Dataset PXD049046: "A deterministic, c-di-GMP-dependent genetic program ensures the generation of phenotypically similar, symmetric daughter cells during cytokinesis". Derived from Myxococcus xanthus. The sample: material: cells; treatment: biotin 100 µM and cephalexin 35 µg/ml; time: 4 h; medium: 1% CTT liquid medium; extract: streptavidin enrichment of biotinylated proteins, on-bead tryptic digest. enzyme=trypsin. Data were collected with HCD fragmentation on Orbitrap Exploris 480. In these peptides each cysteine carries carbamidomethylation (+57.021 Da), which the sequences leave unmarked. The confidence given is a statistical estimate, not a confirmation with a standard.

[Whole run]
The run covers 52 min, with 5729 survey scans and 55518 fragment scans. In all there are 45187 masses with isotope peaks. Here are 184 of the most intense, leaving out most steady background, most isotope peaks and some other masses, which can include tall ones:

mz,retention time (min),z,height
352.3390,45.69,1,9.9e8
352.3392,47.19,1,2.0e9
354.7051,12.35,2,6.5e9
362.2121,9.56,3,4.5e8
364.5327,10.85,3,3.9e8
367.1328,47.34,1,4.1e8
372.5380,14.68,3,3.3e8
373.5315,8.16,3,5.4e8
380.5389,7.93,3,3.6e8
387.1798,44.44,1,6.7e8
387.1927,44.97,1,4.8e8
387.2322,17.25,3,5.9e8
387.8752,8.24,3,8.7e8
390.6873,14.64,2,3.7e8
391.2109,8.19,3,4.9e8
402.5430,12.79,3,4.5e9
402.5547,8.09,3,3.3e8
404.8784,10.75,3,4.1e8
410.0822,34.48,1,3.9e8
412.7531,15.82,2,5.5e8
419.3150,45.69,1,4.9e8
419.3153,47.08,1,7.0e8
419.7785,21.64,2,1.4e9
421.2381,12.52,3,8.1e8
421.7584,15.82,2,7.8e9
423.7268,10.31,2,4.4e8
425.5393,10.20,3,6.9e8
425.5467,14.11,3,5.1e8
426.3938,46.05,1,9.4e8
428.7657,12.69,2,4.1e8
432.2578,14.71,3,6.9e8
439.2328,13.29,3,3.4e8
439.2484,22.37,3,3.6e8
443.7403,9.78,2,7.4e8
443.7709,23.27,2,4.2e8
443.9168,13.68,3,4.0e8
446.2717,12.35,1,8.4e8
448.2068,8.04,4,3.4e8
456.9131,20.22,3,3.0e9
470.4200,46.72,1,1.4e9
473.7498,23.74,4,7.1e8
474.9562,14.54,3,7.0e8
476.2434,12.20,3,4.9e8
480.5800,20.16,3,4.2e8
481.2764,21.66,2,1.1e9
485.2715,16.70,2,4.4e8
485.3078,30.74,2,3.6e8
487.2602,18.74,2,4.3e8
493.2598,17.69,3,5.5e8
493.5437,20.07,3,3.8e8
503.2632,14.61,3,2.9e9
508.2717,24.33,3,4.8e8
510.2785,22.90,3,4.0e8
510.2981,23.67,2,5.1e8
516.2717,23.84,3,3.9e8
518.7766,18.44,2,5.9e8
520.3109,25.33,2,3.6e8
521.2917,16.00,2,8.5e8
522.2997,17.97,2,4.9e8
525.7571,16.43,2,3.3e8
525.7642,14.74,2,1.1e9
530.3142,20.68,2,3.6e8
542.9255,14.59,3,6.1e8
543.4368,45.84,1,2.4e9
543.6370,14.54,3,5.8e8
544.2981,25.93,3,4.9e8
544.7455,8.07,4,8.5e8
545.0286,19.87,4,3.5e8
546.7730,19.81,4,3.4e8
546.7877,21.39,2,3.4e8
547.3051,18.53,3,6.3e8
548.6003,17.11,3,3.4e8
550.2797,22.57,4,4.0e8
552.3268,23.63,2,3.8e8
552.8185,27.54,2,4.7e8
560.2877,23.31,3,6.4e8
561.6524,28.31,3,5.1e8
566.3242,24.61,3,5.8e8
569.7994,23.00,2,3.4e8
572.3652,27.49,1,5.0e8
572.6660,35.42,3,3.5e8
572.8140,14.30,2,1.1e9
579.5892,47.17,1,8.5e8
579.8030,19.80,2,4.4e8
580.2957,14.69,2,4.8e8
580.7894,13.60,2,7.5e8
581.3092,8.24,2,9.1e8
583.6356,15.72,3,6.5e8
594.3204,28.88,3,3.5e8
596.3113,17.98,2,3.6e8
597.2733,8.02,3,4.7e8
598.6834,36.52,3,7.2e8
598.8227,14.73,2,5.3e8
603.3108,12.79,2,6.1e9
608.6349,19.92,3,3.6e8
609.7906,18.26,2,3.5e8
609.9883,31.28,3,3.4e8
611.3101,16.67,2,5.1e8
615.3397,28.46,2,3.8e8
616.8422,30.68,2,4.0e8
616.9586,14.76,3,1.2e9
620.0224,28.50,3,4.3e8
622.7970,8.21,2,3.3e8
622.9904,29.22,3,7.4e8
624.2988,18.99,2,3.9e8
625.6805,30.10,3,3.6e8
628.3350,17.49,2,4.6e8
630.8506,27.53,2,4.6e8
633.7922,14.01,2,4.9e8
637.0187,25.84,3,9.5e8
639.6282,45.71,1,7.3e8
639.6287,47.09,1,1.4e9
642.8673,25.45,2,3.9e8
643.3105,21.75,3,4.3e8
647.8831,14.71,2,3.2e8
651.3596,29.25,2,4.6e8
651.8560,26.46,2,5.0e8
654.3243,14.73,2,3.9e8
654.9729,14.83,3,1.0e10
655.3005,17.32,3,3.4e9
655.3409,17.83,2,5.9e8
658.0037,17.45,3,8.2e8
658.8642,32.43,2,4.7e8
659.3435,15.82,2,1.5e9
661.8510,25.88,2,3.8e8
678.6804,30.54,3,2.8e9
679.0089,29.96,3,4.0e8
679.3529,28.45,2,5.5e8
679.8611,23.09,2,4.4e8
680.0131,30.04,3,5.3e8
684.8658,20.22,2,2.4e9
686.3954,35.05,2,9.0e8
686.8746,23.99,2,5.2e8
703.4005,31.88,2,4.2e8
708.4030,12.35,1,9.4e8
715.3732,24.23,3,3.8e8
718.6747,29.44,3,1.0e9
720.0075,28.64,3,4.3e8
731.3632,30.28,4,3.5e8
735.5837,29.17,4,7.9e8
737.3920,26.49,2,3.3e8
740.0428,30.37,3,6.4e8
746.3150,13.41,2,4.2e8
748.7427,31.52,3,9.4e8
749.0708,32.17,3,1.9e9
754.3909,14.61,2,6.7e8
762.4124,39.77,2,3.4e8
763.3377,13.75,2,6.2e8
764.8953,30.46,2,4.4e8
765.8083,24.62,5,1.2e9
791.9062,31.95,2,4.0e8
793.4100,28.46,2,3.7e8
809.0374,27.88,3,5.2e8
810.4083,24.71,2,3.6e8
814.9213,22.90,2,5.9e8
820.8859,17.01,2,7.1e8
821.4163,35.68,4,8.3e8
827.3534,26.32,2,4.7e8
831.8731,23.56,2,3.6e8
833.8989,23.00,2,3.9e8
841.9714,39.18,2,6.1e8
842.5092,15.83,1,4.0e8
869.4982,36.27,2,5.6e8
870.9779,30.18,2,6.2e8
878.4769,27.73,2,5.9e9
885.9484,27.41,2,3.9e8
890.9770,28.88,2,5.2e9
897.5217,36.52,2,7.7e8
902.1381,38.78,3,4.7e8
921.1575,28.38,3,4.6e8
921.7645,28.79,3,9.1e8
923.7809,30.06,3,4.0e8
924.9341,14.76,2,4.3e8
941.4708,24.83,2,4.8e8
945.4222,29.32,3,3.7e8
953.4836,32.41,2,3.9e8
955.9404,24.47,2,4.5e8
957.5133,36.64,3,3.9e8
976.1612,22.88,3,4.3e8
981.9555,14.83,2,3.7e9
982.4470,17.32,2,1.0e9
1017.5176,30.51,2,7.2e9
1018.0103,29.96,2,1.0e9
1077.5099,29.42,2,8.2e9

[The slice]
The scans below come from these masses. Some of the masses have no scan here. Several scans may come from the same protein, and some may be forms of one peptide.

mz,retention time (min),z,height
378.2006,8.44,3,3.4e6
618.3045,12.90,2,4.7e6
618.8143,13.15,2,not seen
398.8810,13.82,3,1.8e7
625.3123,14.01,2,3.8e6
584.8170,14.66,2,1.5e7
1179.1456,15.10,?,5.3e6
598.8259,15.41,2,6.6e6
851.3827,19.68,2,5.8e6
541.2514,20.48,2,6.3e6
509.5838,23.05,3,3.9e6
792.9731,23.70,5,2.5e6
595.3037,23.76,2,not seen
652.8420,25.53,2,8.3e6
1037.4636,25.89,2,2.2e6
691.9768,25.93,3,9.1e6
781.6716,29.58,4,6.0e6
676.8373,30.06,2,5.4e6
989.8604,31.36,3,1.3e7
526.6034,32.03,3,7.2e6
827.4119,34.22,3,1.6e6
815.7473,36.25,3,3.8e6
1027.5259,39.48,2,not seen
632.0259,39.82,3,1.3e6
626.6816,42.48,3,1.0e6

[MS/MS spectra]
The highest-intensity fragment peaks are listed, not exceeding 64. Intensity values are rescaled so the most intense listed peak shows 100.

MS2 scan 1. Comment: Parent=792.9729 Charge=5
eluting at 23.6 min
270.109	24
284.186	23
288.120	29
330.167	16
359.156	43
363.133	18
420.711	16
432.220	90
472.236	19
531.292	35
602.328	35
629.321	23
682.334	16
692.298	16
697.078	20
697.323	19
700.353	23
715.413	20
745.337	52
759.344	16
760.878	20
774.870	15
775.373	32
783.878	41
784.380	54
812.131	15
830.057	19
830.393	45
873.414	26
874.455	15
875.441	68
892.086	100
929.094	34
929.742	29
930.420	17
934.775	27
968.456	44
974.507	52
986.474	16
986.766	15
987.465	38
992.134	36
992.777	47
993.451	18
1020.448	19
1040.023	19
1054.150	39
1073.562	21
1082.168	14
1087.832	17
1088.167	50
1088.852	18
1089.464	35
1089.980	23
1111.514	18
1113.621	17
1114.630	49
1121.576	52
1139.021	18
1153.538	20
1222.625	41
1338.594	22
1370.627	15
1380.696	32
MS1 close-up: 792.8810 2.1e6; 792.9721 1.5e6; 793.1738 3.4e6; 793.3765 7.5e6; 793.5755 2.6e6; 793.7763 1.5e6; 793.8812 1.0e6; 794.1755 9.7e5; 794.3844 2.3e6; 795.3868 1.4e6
Best hit: VEIDTAATGEATQGEIVVHGHNVMMGYYNKPEENEK
P(correct): 0.90
Protein: Long-chain-fatty-acid--CoA ligase (MXAN_2536, Q1D9B8)
Assignments:
m/z 270.109: int. DTA-H2O
m/z 288.120: int. DTA
m/z 330.167: int. IDT
m/z 359.156: int. DTAA
m/z 629.321: b6
m/z 682.334: b7-H2O
m/z 700.353: b7
m/z 745.337: y6
m/z 759.344: y19^3+
m/z 830.057: y21^3+
m/z 830.393: y21^3+ iso1
m/z 873.414: y7
m/z 892.086: y23^3+
m/z 934.775: y24^3+
m/z 968.456: y25^3+
m/z 987.465: b10
m/z 992.134: b28^3+
m/z 1020.448: y17^2+
m/z 1054.150: y28^3+
m/z 1087.832: y29^3+
m/z 1088.167: y29^3+ iso1
m/z 1111.514: y30^3+
m/z 1370.627: y11

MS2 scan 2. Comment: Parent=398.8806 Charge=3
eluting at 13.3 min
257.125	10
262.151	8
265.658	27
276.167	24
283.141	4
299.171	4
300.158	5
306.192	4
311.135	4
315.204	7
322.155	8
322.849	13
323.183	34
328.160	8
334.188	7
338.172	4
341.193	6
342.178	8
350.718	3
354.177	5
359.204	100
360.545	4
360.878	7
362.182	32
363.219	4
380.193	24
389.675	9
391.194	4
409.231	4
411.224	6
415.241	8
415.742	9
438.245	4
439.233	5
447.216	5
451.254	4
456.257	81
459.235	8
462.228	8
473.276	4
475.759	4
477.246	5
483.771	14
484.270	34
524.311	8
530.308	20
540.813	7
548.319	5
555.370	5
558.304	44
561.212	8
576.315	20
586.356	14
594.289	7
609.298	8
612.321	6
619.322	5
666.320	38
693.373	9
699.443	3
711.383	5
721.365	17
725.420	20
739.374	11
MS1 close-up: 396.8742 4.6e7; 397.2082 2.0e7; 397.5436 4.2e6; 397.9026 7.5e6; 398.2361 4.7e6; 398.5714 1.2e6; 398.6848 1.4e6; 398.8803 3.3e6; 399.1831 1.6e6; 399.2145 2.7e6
Best hit: EIHPVYPPSR
P(correct): 0.99
Protein: Large ribosomal subunit protein bL31 (rpmE, Q1D230)
Assignments:
m/z 262.151: y2
m/z 334.188: int. HPV
m/z 341.193: y3-H2O
m/z 342.178: y3-NH3
m/z 359.204: y3
m/z 362.182: b3-H2O
m/z 380.193: b3
m/z 438.245: y4-H2O
m/z 439.233: y4-NH3
m/z 456.257: y4
m/z 459.235: b4-H2O
m/z 477.246: b4
m/z 548.319: a5
m/z 558.304: b5-H2O
m/z 576.315: b5
m/z 619.322: y5
m/z 711.383: a6
m/z 721.365: b6-H2O
m/z 739.374: b6

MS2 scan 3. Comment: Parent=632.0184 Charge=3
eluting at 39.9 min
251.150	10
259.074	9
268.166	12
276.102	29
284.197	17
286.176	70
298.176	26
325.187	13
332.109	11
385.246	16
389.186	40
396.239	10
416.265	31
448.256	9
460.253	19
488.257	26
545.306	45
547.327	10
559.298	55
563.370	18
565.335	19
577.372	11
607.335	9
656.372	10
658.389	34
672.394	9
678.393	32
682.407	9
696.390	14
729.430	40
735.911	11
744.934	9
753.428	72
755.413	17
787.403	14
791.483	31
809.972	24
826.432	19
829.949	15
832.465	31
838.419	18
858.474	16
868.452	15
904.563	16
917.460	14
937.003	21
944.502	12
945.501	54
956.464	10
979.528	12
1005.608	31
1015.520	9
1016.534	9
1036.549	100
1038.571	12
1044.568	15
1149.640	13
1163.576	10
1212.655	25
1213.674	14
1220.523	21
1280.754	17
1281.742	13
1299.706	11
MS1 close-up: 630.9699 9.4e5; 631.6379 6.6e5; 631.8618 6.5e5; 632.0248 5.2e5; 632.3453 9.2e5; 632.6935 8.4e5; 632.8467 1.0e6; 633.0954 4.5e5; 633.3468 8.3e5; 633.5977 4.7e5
Best hit: M[+15.9949]QLPQFQTLIDIFKR
P(correct): 0.90
Protein: Long-chain-fatty-acid--CoA ligase (MXAN_2536, Q1D9B8)
Assignments:
m/z 259.074: b2-NH3
m/z 276.102: b2
m/z 325.187: b3-CH4SO
m/z 389.186: b3
m/z 396.239: y6^2+
m/z 563.370: y4
m/z 678.393: y5
m/z 696.390: y11-NH3^2+
m/z 753.428: y12^2+
m/z 791.483: y6
m/z 809.972: y13^2+
m/z 904.563: y7
m/z 1005.608: y8
m/z 1280.754: y10
Further peaks fit a co-eluting peptide: TLAVPLSPAVSEALEAVAR, 3+, precursor 632.03. Ions: b3 286.176, b4 385.246, y4 416.265, y5 545.306, y6 658.389, y7 729.430, y8 858.474, y9 945.501, y10 1044.568, y12 1212.655

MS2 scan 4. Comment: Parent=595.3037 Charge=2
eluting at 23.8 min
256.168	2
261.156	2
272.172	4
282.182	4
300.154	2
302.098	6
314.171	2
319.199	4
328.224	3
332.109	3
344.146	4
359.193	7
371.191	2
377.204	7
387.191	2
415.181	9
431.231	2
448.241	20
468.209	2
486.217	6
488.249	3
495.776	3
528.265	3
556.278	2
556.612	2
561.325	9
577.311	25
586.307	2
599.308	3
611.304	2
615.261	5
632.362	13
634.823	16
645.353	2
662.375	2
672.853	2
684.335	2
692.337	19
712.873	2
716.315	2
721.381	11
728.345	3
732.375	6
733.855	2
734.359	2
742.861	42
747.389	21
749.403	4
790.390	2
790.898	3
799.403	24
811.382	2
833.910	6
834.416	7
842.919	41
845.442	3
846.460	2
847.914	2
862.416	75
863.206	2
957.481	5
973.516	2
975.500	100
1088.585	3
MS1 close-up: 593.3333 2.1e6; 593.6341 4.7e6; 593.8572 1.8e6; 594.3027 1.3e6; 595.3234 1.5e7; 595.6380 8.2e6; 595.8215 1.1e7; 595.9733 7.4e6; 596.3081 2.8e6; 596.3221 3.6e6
Best hit: DVEAWFLGPR
P(correct): 0.80
Other possibilities: other, 0.20
Protein: Decarboxylase (HNV28_21635, A0A7Y4MSU1), if the peptide is right
Assignments:
m/z 272.172: y2
m/z 300.154: int. VEA
m/z 344.146: b3
m/z 415.181: b4
m/z 488.249: y8^2+
m/z 586.307: p-H2O^2+
m/z 846.460: y7
m/z 957.481: y8-H2O
m/z 975.500: y8

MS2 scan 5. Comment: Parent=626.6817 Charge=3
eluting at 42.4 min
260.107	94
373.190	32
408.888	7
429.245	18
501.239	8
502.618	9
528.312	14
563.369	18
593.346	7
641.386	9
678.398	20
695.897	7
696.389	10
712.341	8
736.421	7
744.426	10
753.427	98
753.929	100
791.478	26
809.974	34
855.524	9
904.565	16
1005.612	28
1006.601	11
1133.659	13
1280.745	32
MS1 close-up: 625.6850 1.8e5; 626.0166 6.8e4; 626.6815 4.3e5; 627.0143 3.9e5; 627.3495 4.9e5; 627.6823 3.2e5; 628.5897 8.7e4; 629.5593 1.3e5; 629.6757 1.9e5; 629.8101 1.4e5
Against scan 3, this peptide measures about 16.01 Da lighter. Shared peaks include that scan's y4, y5, y6, y7, y8, y10, y12^2+ and y13^2+.
Best hit: MQLPQFQTLIDIFKR
P(correct): 0.99
Protein: Long-chain-fatty-acid--CoA ligase (MXAN_2536, Q1D9B8)
Assignments:
m/z 260.107: b2
m/z 373.190: b3
m/z 502.618: y12^3+
m/z 563.369: y4
m/z 678.398: y5
m/z 695.897: y11-H2O^2+
m/z 696.389: y11-NH3^2+
m/z 744.426: y12-H2O^2+
m/z 753.427: y12^2+
m/z 753.929: y12^2+ iso1
m/z 791.478: y6
m/z 809.974: y13^2+
m/z 904.565: y7
m/z 1005.612: y8
m/z 1133.659: y9
m/z 1280.745: y10

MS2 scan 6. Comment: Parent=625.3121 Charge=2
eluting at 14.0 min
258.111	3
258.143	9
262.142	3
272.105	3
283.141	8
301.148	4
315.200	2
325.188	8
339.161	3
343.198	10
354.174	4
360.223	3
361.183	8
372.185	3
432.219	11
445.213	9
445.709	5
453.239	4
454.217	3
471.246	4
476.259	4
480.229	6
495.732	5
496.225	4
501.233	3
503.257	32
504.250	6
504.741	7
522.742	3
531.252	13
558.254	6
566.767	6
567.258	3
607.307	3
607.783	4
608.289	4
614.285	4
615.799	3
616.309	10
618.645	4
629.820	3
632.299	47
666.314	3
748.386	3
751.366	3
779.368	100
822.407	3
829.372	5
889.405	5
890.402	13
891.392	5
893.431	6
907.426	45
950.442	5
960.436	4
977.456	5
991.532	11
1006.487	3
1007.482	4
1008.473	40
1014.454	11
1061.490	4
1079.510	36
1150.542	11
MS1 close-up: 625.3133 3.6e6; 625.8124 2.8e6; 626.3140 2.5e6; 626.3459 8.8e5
Best hit: VAATQFEAADAR
P(correct): 0.99
Protein: Aminopeptidase (MXAN_6822, Q1CXD4)
Assignments:
m/z 283.141: int. ATQ-H2O
m/z 301.148: int. ATQ
m/z 315.200: a4
m/z 325.188: b4-H2O
m/z 343.198: b4
m/z 361.183: y3
m/z 372.185: int. AATQ
m/z 432.219: y4
m/z 445.213: y8-H2O^2+
m/z 454.217: y8^2+
m/z 495.732: y9-H2O^2+
m/z 496.225: y9-NH3^2+
m/z 503.257: y5
m/z 504.741: y9^2+
m/z 531.252: y10-H2O^2+
m/z 566.767: y11-H2O^2+
m/z 614.285: y6-H2O
m/z 616.309: p-H2O^2+
m/z 632.299: y6
m/z 779.368: y7
m/z 890.402: y8-NH3
m/z 907.426: y8
m/z 1008.473: y9
m/z 1061.490: y10-H2O
m/z 1079.510: y10
m/z 1150.542: y11

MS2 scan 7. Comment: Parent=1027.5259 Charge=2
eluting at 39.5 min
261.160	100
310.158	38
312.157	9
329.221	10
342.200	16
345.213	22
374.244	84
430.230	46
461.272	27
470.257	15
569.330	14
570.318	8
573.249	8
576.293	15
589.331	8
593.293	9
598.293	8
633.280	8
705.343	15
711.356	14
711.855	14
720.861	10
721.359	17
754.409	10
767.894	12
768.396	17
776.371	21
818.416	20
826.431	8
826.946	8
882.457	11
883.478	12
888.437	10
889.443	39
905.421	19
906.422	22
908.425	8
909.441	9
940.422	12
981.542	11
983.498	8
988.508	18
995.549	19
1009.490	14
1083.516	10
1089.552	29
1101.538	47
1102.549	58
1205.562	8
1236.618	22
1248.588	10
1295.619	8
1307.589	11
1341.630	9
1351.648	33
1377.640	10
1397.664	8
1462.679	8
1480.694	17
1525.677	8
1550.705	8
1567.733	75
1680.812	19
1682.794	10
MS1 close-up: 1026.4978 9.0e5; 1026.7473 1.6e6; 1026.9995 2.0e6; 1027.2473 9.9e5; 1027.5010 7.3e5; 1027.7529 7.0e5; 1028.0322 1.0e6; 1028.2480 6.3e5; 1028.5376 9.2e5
Best hit: FLLISEDFTVANDMLTPK
P(correct): 0.99
Protein: Long-chain-fatty-acid--CoA ligase (MXAN_2536, Q1D9B8)
Assignments:
m/z 261.160: b2
m/z 345.213: y3
m/z 374.244: b3
m/z 589.331: y5
m/z 818.416: b7
m/z 888.437: y16-H2O^2+
m/z 889.443: y8
m/z 988.508: y9
m/z 1089.552: y10
m/z 1236.618: y11
m/z 1351.648: y12
m/z 1462.679: y13-H2O
m/z 1480.694: y13
m/z 1550.705: y14-NH3
m/z 1567.733: y14
m/z 1680.812: y15

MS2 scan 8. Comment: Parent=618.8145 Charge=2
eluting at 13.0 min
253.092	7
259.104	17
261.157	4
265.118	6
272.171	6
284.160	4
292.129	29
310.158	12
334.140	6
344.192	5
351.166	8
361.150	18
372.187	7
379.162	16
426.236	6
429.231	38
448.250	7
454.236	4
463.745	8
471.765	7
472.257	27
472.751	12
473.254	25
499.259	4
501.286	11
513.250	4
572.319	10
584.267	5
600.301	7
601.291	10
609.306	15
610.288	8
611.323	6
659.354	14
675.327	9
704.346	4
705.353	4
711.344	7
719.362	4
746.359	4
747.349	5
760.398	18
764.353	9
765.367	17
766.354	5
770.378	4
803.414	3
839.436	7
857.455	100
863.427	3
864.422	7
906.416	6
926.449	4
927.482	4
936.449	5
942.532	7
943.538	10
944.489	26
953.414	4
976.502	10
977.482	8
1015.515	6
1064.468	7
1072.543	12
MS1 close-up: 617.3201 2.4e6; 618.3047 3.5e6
Best hit: YGASPTSAK[+226.0776]K as its M+1 isotope
P(correct): 0.35
Other possibilities: other, 0.65
Protein: Large ribosomal subunit protein bL31 (rpmE, Q1D230), if the peptide is right
Assignments:
m/z 292.129: b3
m/z 351.166: a4
m/z 361.150: b4-H2O
m/z 372.187: y5-NH3^2+
m/z 379.162: b4
m/z 429.231: y6^2+
m/z 463.745: y7-H2O^2+
m/z 472.751: y7^2+
m/z 473.254: y7^2+ iso1
m/z 499.259: y8-H2O^2+
m/z 501.286: y2
m/z 513.250: int. SAK[+226.0776]
m/z 572.319: y3
m/z 609.306: p-H2O^2+
m/z 659.354: y4
m/z 711.344: int. PTSAK[+226.0776]
m/z 760.398: y5
m/z 839.436: y6-H2O
m/z 857.455: y6
m/z 944.489: y7
m/z 1015.515: y8
m/z 1072.543: y9

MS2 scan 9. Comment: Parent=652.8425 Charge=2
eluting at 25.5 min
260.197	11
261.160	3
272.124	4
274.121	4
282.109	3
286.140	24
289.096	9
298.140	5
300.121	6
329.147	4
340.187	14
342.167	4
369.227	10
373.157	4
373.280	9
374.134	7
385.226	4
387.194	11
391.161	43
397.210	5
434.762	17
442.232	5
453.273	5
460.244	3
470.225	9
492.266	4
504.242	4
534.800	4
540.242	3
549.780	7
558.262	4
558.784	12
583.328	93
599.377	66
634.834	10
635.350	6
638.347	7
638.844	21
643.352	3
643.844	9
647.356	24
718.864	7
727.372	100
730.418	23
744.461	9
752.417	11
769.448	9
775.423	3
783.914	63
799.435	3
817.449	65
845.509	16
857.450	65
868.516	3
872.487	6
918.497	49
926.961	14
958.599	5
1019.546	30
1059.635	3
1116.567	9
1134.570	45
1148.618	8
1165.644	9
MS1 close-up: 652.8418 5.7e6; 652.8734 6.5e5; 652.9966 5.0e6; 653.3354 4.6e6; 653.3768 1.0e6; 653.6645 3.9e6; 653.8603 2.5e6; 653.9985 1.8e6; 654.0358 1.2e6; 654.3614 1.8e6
Best hit: GLDTTSMPELLK
P(correct): 0.99
Protein: Long-chain-fatty-acid--CoA ligase (MXAN_2536, Q1D9B8)
Assignments:
m/z 260.197: y2
m/z 286.140: b3
m/z 340.187: int. PEL
m/z 373.280: y3
m/z 453.273: int. PELL
m/z 470.225: b5-H2O
m/z 558.784: y10-H2O^2+
m/z 599.377: y5
m/z 730.418: y6
m/z 799.435: y7-H2O
m/z 817.449: y7
m/z 918.497: y8
m/z 1019.546: y9
m/z 1116.567: y10-H2O
m/z 1134.570: y10
Further peaks fit a co-eluting peptide: NEFLCQPAEVPFRPPR, 3+, precursor 653.00. Ions: y3 369.227, b3 391.161, b4 504.242, y6 769.448, y7 868.516, y10 1165.644

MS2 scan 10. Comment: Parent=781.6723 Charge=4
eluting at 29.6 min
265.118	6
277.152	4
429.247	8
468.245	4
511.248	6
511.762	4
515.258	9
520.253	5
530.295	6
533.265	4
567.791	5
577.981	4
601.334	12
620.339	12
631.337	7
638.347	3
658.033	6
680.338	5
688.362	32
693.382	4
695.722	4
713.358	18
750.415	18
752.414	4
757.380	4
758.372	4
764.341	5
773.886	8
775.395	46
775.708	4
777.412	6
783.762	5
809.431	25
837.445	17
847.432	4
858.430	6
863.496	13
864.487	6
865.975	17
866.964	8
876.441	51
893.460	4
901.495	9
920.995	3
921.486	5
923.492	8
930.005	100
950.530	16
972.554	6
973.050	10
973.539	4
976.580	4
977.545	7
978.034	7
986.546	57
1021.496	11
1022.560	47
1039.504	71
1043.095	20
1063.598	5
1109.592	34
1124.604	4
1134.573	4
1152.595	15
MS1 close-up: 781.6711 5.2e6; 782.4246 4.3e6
Best hit: RGAETPTPLVSPKPADLAGLIYTSGTTGQPK
P(correct): 0.99
Protein: Long-chain-fatty-acid--CoA ligase (MXAN_2536, Q1D9B8)
Assignments:
m/z 265.118: int. YT
m/z 429.247: y4
m/z 468.245: int. PADLA
m/z 511.248: y10-H2O^2+
m/z 515.258: b5
m/z 520.253: y10^2+
m/z 530.295: y5
m/z 567.791: y11-H2O^2+
m/z 601.334: b18^3+
m/z 620.339: b19^3+
m/z 631.337: y6
m/z 658.033: b20^3+
m/z 688.362: y7
m/z 695.722: b21^3+
m/z 713.358: b7
m/z 757.380: y8-H2O
m/z 758.372: y8-NH3
m/z 775.395: y8
m/z 777.412: p-NH3^4+
m/z 783.762: b23^3+
m/z 809.431: b16^2+
m/z 858.430: y9-H2O
m/z 865.975: b17^2+
m/z 876.441: y9
m/z 901.495: b18^2+
m/z 920.995: b19-H2O^2+
m/z 921.486: b19-NH3^2+
m/z 923.492: b9
m/z 930.005: b19^2+
m/z 977.545: b20-H2O^2+
m/z 978.034: b20-NH3^2+
m/z 986.546: b20^2+
m/z 1021.496: y10-H2O
m/z 1022.560: b10
m/z 1039.504: y10
m/z 1043.095: b21^2+
m/z 1109.592: b11
m/z 1134.573: y11-H2O
m/z 1152.595: y11

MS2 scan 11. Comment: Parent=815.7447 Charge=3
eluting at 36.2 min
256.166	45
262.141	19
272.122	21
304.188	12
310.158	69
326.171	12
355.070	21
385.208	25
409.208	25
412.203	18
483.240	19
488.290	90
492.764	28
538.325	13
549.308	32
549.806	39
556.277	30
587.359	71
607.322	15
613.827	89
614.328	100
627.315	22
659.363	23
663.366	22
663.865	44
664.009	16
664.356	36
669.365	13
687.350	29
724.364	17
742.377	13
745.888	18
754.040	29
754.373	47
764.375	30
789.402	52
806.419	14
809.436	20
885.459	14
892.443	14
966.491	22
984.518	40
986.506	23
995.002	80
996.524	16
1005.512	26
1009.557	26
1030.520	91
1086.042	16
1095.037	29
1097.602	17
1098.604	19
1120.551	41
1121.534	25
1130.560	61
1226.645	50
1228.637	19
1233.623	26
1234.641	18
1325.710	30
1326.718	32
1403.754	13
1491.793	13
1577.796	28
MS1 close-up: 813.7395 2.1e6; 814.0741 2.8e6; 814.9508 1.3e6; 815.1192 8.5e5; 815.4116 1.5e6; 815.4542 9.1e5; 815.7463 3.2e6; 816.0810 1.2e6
Best hit: ALAEAGK[+226.0776]SSGLLDLQHAFFDK as its M+1 isotope
P(correct): 0.90
Protein: Long-chain-fatty-acid--CoA ligase (MXAN_2536, Q1D9B8)
Assignments:
m/z 256.166: b3
m/z 262.141: y2
m/z 385.208: b4
m/z 409.208: y3
m/z 483.240: int. AGK[+226.0776]
m/z 556.277: y4
m/z 627.315: y5
m/z 745.888: y13^2+
m/z 754.040: y19^3+
m/z 754.373: y19^3+ iso1
m/z 764.375: y6
m/z 789.402: y14^2+
m/z 966.491: y15^2+
m/z 995.002: y16^2+
m/z 1005.512: y8
m/z 1030.520: y17^2+
m/z 1086.042: y18-H2O^2+
m/z 1095.037: y18^2+
m/z 1120.551: y9
m/z 1130.560: y19^2+
m/z 1233.623: y10
m/z 1577.796: y14

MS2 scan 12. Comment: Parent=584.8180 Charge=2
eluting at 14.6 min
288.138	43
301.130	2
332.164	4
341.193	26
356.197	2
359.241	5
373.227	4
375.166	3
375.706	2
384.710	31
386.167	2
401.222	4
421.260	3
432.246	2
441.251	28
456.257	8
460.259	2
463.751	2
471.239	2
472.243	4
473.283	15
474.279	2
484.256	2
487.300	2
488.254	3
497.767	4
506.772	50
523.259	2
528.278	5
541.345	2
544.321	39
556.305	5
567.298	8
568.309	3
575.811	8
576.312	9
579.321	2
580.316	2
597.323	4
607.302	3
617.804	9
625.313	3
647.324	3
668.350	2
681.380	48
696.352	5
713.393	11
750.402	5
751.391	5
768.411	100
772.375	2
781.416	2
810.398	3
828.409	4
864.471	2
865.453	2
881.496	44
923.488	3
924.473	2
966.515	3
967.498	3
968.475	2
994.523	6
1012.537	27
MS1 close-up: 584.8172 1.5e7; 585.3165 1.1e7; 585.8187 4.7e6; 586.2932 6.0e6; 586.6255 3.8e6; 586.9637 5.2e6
Best hit: GVMLSHANIAR
P(correct): 0.99
Protein: Long-chain-fatty-acid--CoA ligase (MXAN_2536, Q1D9B8)
Assignments:
m/z 288.138: b3
m/z 332.164: int. MLS
m/z 341.193: y6^2+
m/z 359.241: y3
m/z 373.227: a4
m/z 375.706: y7-H2O^2+
m/z 384.710: y7^2+
m/z 401.222: b4
m/z 432.246: y8-H2O^2+
m/z 441.251: y8^2+
m/z 456.257: y4-NH3
m/z 460.259: a5
m/z 473.283: y4
m/z 488.254: b5
m/z 506.772: y9^2+
m/z 544.321: y5
m/z 556.305: y10^2+
m/z 575.811: p-H2O^2+
m/z 576.312: p-H2O^2+ iso1
m/z 607.302: b6-H2O
m/z 625.313: b6
m/z 681.380: y6
m/z 696.352: b7
m/z 750.402: y7-H2O
m/z 751.391: y7-NH3
m/z 768.411: y7
m/z 810.398: b8
m/z 864.471: y8-NH3
m/z 881.496: y8
m/z 966.515: a10
m/z 994.523: b10
m/z 1012.537: y9

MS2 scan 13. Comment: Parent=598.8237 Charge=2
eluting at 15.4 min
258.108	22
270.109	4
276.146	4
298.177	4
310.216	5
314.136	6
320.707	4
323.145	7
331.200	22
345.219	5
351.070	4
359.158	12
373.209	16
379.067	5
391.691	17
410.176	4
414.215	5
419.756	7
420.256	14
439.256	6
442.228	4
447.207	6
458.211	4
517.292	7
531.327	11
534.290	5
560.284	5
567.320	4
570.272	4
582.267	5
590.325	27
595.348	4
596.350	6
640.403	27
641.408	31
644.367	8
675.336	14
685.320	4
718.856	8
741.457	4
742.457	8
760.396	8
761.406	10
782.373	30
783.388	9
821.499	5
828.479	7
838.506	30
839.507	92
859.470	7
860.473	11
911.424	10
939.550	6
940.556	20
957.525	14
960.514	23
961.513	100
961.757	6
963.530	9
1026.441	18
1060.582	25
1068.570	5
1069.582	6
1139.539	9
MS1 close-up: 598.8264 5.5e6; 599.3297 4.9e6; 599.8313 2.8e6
Best hit: GAETPTPLVSPK
P(correct): 0.45
Other possibilities: other, 0.55
Protein: Long-chain-fatty-acid--CoA ligase (MXAN_2536, Q1D9B8), if the peptide is right
Assignments:
m/z 258.108: b3
m/z 320.707: y6^2+
m/z 331.200: y3
m/z 359.158: b4
m/z 419.756: y8^2+
m/z 590.325: p-NH3^2+
m/z 640.403: y6
m/z 741.457: y7
m/z 838.506: y8
m/z 939.550: y9

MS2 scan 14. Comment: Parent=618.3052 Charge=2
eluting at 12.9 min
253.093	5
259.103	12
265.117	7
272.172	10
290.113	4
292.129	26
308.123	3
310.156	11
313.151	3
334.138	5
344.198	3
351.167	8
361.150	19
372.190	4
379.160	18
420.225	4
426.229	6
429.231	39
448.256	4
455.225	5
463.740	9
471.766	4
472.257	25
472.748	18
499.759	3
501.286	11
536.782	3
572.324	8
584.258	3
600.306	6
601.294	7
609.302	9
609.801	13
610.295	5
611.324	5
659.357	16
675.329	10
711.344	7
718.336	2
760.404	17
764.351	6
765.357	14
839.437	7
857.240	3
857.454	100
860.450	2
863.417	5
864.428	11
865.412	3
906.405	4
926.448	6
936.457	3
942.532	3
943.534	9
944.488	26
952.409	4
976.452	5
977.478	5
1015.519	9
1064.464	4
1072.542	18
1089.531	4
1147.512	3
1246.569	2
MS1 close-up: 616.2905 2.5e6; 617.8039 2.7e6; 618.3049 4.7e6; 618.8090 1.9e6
Best hit: YGASPTSAK[+226.0776]K
P(correct): 0.75
Other possibilities: YGASPTSAKK[+226.0776], 0.15
These differ only in where the modification sits.
Protein: Large ribosomal subunit protein bL31 (rpmE, Q1D230)
Assignments for the first candidate:
m/z 292.129: b3
m/z 313.151: int. GASP
m/z 351.167: a4
m/z 361.150: b4-H2O
m/z 372.190: y5-NH3^2+
m/z 379.160: b4
m/z 420.225: y6-H2O^2+
m/z 429.231: y6^2+
m/z 463.740: y7-H2O^2+
m/z 472.748: y7^2+
m/z 499.759: y8-NH3^2+
m/z 501.286: y2
m/z 536.782: y9^2+
m/z 572.324: y3
m/z 609.302: p-H2O^2+
m/z 609.801: p-NH3^2+
m/z 659.357: y4
m/z 760.404: y5
m/z 839.437: y6-H2O
m/z 857.454: y6
m/z 944.488: y7
m/z 1015.519: y8
m/z 1072.542: y9

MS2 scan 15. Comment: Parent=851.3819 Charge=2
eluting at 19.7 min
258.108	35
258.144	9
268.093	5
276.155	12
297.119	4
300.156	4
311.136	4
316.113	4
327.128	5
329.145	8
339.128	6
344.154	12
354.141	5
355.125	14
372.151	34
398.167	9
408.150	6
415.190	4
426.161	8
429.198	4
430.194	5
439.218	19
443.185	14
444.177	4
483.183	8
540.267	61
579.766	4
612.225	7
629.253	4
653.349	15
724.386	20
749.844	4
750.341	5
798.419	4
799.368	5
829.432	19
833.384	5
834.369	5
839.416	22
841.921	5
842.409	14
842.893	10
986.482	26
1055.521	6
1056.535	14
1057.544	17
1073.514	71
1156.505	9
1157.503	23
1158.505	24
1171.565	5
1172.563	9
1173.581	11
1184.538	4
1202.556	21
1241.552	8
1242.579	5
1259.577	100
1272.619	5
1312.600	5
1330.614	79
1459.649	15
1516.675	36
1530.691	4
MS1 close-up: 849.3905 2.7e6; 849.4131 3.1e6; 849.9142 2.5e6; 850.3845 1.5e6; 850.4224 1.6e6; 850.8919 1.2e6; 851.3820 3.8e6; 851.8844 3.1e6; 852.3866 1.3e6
Best hit: NAGEAGESFDAITYEK
P(correct): 0.99
Protein: Aminopeptidase (MXAN_6822, Q1CXD4)
Assignments:
m/z 258.108: int. AGE
m/z 258.144: y2-H2O
m/z 276.155: y2
m/z 300.156: int. DAI
m/z 329.145: int. AGEA
m/z 344.154: a4
m/z 354.141: b4-H2O
m/z 355.125: b4-NH3
m/z 372.151: b4
m/z 415.190: a5
m/z 426.161: b5-NH3
m/z 439.218: y3
m/z 443.185: b5
m/z 483.183: b6-NH3
m/z 540.267: y4
m/z 612.225: b7-NH3
m/z 629.253: b7
m/z 653.349: y5
m/z 724.386: y6
m/z 749.844: y14-H2O^2+
m/z 750.341: y14-H2O^2+ iso1
m/z 839.416: y7
m/z 986.482: y8
m/z 1073.514: y9
m/z 1184.538: y10-H2O
m/z 1202.556: y10
m/z 1259.577: y11
m/z 1312.600: y12-H2O
m/z 1330.614: y12
m/z 1459.649: y13
m/z 1516.675: y14

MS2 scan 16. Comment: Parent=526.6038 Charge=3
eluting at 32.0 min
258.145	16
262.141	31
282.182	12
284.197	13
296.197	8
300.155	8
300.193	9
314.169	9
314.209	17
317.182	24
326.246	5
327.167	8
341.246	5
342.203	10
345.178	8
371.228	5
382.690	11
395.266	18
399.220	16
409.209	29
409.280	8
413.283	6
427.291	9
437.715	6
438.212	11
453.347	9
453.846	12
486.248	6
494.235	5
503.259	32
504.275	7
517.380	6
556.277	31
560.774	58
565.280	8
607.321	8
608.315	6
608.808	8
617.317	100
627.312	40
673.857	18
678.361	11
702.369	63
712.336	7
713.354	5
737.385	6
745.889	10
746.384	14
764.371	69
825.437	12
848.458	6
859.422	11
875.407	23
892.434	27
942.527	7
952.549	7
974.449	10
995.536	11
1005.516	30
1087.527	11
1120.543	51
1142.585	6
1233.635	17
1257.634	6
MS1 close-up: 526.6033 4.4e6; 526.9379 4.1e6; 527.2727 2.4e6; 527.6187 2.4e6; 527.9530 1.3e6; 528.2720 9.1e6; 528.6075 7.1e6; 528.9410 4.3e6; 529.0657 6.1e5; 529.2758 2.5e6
Best hit: SSGLLDLQHAFFDK
P(correct): 0.99
Protein: Long-chain-fatty-acid--CoA ligase (MXAN_2536, Q1D9B8)
Assignments:
m/z 258.145: int. SGL
m/z 262.141: y2
m/z 284.197: int. GLL
m/z 317.182: a4
m/z 327.167: b4-H2O
m/z 342.203: int. LLD
m/z 345.178: b4
m/z 371.228: int. SGLL
m/z 382.690: y6^2+
m/z 409.209: y3
m/z 437.715: y7-H2O^2+
m/z 438.212: y7-NH3^2+
m/z 494.235: int. DLQH
m/z 503.259: y8^2+
m/z 556.277: y4
m/z 560.774: y9^2+
m/z 608.315: y10-H2O^2+
m/z 608.808: y10-NH3^2+
m/z 617.317: y10^2+
m/z 627.312: y5
m/z 673.857: y11^2+
m/z 702.369: y12^2+
m/z 745.889: y13^2+
m/z 746.384: y13^2+ iso1
m/z 764.371: y6
m/z 875.407: y7-NH3
m/z 892.434: y7
m/z 1005.516: y8
m/z 1120.543: y9
m/z 1233.635: y10

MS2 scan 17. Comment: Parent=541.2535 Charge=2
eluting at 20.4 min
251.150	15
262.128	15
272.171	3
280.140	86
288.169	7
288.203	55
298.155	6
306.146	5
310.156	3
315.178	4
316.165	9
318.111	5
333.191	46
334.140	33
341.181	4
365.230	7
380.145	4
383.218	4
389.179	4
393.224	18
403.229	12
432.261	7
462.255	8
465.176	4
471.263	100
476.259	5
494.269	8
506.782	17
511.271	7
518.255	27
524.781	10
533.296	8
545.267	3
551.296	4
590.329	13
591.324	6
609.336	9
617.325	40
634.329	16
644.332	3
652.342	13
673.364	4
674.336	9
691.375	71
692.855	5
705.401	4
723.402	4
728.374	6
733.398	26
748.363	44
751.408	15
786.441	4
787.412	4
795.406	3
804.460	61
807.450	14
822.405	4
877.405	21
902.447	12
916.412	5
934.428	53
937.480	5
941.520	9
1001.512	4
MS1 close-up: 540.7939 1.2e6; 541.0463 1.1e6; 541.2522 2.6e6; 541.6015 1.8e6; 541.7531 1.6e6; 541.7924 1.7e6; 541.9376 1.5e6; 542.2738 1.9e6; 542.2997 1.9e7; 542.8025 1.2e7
Best hit: FGEMVDDLR
P(correct): 0.99
Protein: Long-chain-fatty-acid--CoA ligase (MXAN_2536, Q1D9B8)
Assignments:
m/z 288.203: y2
m/z 306.146: a3
m/z 318.111: int. GEM
m/z 334.140: b3
m/z 403.229: y3
m/z 465.176: b4
m/z 518.255: y4
m/z 617.325: y5
m/z 748.363: y6
m/z 877.405: y7
m/z 916.412: y8-H2O
m/z 934.428: y8

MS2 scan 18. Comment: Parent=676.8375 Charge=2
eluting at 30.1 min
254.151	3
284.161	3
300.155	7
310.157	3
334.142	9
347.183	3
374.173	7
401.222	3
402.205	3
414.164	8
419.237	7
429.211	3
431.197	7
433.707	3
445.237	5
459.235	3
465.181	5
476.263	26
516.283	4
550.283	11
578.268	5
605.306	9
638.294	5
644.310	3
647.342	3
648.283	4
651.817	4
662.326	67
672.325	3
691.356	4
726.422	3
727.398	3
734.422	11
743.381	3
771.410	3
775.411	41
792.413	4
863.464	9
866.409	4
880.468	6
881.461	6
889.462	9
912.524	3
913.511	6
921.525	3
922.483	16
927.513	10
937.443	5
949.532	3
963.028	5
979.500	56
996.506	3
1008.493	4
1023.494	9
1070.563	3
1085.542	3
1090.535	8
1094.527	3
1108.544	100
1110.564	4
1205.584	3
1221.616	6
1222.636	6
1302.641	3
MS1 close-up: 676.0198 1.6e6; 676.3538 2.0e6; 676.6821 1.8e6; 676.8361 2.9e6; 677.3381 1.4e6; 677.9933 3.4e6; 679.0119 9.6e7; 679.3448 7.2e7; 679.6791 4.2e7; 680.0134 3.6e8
Best hit: MIEGFLGEGPFR
P(correct): 0.99
Protein: Aminopeptidase (MXAN_6822, Q1CXD4)
Assignments:
m/z 300.155: int. IEG
m/z 334.142: int. EGF
m/z 374.173: b3
m/z 419.237: y3
m/z 431.197: b4
m/z 459.235: y4-NH3
m/z 476.263: y4
m/z 578.268: b5
m/z 605.306: y5
m/z 644.310: y6-H2O
m/z 662.326: y6
m/z 691.356: b6
m/z 775.411: y7
m/z 922.483: y8
m/z 979.500: y9
m/z 1090.535: y10-H2O
m/z 1108.544: y10
m/z 1221.616: y11
Further peaks fit a co-eluting peptide: TAHQAEIDAACEAIDFIR, 3+, precursor 677.65. Ions: b6 638.294, y6 734.422, y7 863.464, b9 937.443, y8 1023.494, y9 1094.527

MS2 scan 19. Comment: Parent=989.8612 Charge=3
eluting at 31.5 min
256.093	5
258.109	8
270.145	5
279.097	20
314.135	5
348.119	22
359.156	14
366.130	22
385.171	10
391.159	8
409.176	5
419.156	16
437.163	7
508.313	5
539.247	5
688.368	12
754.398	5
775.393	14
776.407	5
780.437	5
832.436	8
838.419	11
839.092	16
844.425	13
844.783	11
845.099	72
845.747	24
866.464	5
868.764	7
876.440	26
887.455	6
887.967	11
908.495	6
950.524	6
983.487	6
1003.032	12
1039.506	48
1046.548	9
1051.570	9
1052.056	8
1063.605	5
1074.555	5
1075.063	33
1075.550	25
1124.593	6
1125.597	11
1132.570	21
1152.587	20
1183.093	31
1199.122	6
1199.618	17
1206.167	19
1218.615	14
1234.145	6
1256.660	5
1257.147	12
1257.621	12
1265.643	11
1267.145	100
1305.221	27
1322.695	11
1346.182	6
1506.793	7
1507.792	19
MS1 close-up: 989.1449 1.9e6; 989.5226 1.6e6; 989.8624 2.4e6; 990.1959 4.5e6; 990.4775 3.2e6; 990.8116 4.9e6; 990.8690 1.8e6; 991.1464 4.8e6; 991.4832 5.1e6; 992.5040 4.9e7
Against scan 10, this peptide measures about 156.10 Da lighter. The peaks in common include scan 10's y7, y8, y9, y10 and y11. Moved by the same mass, divided by the ion's charge: scan 10's b5 to 359.156 (b4 here), b10 to 866.464 (b9 here), b20^2+ to 908.495 (b19^2+ here).
Best hit: GAETPTPLVSPKPADLAGLIYTSGTTGQPK
P(correct): 0.90
Protein: Long-chain-fatty-acid--CoA ligase (MXAN_2536, Q1D9B8)
Assignments:
m/z 258.109: b3
m/z 359.156: b4
m/z 508.313: int. PTPLV
m/z 539.247: b6-H2O
m/z 688.368: y7
m/z 775.393: y8
m/z 838.419: y17-NH3^2+
m/z 866.464: b9
m/z 876.440: y9
m/z 908.495: b19^2+
m/z 950.524: y19-H2O^2+
m/z 1039.506: y10
m/z 1051.570: y21^2+
m/z 1152.587: y11
m/z 1206.167: y24^2+
m/z 1305.221: y26^2+
m/z 1322.695: y13

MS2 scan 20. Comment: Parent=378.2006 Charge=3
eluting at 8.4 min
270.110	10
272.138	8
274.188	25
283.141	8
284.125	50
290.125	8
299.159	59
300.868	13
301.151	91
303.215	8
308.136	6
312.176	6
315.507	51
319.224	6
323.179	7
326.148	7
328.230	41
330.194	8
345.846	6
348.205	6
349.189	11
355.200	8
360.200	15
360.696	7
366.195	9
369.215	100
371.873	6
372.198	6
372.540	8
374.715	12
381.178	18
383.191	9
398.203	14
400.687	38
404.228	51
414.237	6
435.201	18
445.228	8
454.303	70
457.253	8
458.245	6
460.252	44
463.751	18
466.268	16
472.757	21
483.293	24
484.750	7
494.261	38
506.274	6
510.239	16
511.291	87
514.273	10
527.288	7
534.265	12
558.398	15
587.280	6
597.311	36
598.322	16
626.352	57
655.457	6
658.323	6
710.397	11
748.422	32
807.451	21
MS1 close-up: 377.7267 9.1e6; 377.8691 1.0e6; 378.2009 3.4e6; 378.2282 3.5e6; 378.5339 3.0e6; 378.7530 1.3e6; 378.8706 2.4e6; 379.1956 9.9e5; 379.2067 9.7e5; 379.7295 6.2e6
Best hit: STHPIHGEVR
P(correct): 0.99
Protein: Aminopeptidase (MXAN_6822, Q1CXD4)
Assignments:
m/z 274.188: y2
m/z 299.159: y5^2+
m/z 308.136: b3-H2O
m/z 315.507: y8^3+
m/z 326.148: b3
m/z 348.205: int. HPI
m/z 349.189: y9^3+
m/z 372.198: p-H2O^3+
m/z 404.228: y7^2+
m/z 460.252: y4
m/z 463.751: y8-H2O^2+
m/z 472.757: y8^2+
m/z 514.273: y9-H2O^2+
m/z 534.265: int. PIHGE
m/z 597.311: y5
m/z 710.397: y6
m/z 807.451: y7
Further peaks fit a co-eluting peptide: KGDPIPK, 2+, precursor 377.73. Ions: b3 301.151, b4 398.203, y4 454.303, b5 511.291, y6 626.352

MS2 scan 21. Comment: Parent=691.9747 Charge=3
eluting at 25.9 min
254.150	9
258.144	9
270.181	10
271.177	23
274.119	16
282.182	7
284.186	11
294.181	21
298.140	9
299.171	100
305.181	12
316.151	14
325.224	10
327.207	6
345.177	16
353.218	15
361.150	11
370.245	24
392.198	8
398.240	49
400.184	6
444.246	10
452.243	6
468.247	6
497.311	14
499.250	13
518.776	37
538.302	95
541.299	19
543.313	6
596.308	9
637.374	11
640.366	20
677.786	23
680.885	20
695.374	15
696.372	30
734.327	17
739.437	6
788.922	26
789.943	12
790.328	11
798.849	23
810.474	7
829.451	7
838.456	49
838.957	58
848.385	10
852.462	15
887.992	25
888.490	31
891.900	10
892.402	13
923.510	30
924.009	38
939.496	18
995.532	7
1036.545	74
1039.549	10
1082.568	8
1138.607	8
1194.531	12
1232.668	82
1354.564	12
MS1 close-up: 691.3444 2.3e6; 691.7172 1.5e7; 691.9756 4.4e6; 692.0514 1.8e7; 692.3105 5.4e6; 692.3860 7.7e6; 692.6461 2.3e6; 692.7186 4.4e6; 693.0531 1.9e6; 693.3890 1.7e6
Best hit: GSFSVEICSNCHPFFTGK
P(correct): 0.90
Protein: Large ribosomal subunit protein bL31 (rpmE, Q1D230)
Assignments:
m/z 274.119: b3-H2O
m/z 305.181: y3
m/z 361.150: b4-H2O
m/z 677.786: y11^2+
m/z 696.372: y6
m/z 734.327: y12^2+
m/z 790.328: y13-NH3^2+
m/z 798.849: y13^2+
m/z 848.385: y14^2+
m/z 891.900: y15^2+
m/z 892.402: y15^2+ iso1
m/z 1194.531: y10
m/z 1354.564: y11
Further peaks fit a co-eluting peptide: GAVAVVSEKPVPSSQVPFFK, 3+, precursor 691.72. Ions: y2 294.181, b4 299.171, b5 398.240, b6 497.311, y4 538.302, y5 637.374, y7 852.462, y8 939.496, y9 1036.545, y11 1232.668

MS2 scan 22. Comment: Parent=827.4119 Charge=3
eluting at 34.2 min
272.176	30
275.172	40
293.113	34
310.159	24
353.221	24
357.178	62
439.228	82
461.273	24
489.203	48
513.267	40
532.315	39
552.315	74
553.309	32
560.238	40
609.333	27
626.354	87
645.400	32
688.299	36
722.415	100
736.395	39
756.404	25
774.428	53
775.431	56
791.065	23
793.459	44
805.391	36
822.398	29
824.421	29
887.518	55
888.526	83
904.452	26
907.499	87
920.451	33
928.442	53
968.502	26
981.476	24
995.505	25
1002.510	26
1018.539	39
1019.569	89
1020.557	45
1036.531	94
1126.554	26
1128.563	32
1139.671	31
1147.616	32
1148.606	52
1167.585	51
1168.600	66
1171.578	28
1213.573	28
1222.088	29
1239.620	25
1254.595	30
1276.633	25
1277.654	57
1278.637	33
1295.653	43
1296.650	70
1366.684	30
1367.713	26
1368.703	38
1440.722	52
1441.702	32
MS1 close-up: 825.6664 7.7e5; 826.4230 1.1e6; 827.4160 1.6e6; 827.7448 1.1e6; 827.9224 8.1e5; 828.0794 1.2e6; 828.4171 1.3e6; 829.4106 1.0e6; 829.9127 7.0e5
Best hit: LDQVGIPDFEAGAMENAGLITYR
P(correct): 0.99
Protein: Aminopeptidase (MXAN_6822, Q1CXD4)
Assignments:
m/z 357.178: b3
m/z 439.228: y3
m/z 489.203: int. PDFE
m/z 513.267: b5
m/z 552.315: y4
m/z 560.238: int. PDFEA
m/z 609.333: b6-NH3
m/z 626.354: b6
m/z 722.415: y6
m/z 793.459: y7
m/z 907.499: y8
m/z 1018.539: y9-H2O
m/z 1036.531: y9
m/z 1126.554: y21^2+
m/z 1167.585: y10
m/z 1295.653: y12
m/z 1366.684: y13

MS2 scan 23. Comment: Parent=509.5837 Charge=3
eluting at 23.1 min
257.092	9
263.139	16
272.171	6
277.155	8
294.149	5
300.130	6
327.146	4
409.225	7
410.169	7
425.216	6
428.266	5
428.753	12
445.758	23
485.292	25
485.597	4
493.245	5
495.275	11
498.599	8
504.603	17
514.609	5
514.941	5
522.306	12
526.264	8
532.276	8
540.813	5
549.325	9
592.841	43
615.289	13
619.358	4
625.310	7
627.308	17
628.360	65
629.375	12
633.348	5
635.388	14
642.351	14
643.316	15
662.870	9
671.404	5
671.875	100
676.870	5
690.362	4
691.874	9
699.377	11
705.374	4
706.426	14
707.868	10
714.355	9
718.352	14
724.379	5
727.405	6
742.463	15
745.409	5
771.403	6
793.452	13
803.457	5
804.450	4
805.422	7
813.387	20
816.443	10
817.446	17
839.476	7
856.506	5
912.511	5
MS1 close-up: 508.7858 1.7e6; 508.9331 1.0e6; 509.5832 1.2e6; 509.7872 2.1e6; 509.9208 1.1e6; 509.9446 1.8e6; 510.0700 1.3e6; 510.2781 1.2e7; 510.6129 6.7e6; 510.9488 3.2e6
Best hit: KN[+0.9840]GQWVWTTYSR
P(correct): 0.70
Other possibilities: other, 0.30
Protein: Long-chain-fatty-acid--CoA ligase (MXAN_2536, Q1D9B8), if the peptide is right
Assignments:
m/z 425.216: y3
m/z 526.264: y4
m/z 615.289: b5
m/z 627.308: y5
m/z 714.355: b6
m/z 813.387: y6

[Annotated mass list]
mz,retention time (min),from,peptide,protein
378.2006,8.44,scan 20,STHPIHGEVR,Aminopeptidase (Q1CXD4)
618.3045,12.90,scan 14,YGASPTSAK[+226.0776]K (site uncertain),rpmE
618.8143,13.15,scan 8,YGASPTSAK[+226.0776]K as its M+1 isotope (only a guess),"rpmE, if the peptide is right"
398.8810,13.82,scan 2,EIHPVYPPSR,rpmE
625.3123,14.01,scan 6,VAATQFEAADAR,Aminopeptidase (Q1CXD4)
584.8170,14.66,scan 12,GVMLSHANIAR,Long-chain-fatty-acid--CoA ligase (Q1D9B8)
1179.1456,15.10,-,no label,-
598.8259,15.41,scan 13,GAETPTPLVSPK (only a guess),"Long-chain-fatty-acid--CoA ligase (Q1D9B8), if the peptide is right"
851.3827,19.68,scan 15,NAGEAGESFDAITYEK,Aminopeptidase (Q1CXD4)
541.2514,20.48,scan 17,FGEMVDDLR,Long-chain-fatty-acid--CoA ligase (Q1D9B8)
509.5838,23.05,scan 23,KN[+0.9840]GQWVWTTYSR (uncertain),"Long-chain-fatty-acid--CoA ligase (Q1D9B8), if the peptide is right"
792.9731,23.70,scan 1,VEIDTAATGEATQGEIVVHGHNVMMGYYNKPEENEK,Long-chain-fatty-acid--CoA ligase (Q1D9B8)
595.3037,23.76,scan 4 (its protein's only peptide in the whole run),DVEAWFLGPR (uncertain),"Decarboxylase (A0A7Y4MSU1), if the peptide is right (rests on one peptide)"
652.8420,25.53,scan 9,GLDTTSMPELLK,Long-chain-fatty-acid--CoA ligase (Q1D9B8)
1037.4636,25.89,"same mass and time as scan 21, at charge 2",GSFSVEICSNCHPFFTGK,rpmE
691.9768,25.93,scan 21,GSFSVEICSNCHPFFTGK,rpmE
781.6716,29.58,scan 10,RGAETPTPLVSPKPADLAGLIYTSGTTGQPK,Long-chain-fatty-acid--CoA ligase (Q1D9B8)
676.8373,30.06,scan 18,MIEGFLGEGPFR,Aminopeptidase (Q1CXD4)
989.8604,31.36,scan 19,GAETPTPLVSPKPADLAGLIYTSGTTGQPK,Long-chain-fatty-acid--CoA ligase (Q1D9B8)
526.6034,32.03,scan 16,SSGLLDLQHAFFDK,Long-chain-fatty-acid--CoA ligase (Q1D9B8)
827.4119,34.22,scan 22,LDQVGIPDFEAGAMENAGLITYR,Aminopeptidase (Q1CXD4)
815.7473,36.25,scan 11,ALAEAGK[+226.0776]SSGLLDLQHAFFDK as its M+1 isotope,Long-chain-fatty-acid--CoA ligase (Q1D9B8)
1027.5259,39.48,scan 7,FLLISEDFTVANDMLTPK,Long-chain-fatty-acid--CoA ligase (Q1D9B8)
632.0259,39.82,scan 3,M[+15.9949]QLPQFQTLIDIFKR,Long-chain-fatty-acid--CoA ligase (Q1D9B8)
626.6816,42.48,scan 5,MQLPQFQTLIDIFKR,Long-chain-fatty-acid--CoA ligase (Q1D9B8)

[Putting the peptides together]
- Scans 1, 3, 5, 7, 9, 10, 11, 12, 16, 17 and 19: 10 peptides of Long-chain-fatty-acid--CoA ligase (MXAN_2536, Q1D9B8). These scans cover residues 1-15, 42-50, 155-196, 301-321, 395-430, 517-528 and 556-573 of its 604 residues. Scans 13 and 23 may belong here too.
- Scans 2, 14 and 21: 3 peptides of Large ribosomal subunit protein bL31 (rpmE, Q1D230). These scans cover residues 4-13, 29-46 and 63-72 of its 73 residues. Scan 8 may belong here too.
- Scans 6, 15, 18, 20 and 22: 5 peptides of Aminopeptidase (MXAN_6822, Q1CXD4). These scans cover residues 122-133, 250-272, 359-384 and 391-402 of its 850 residues.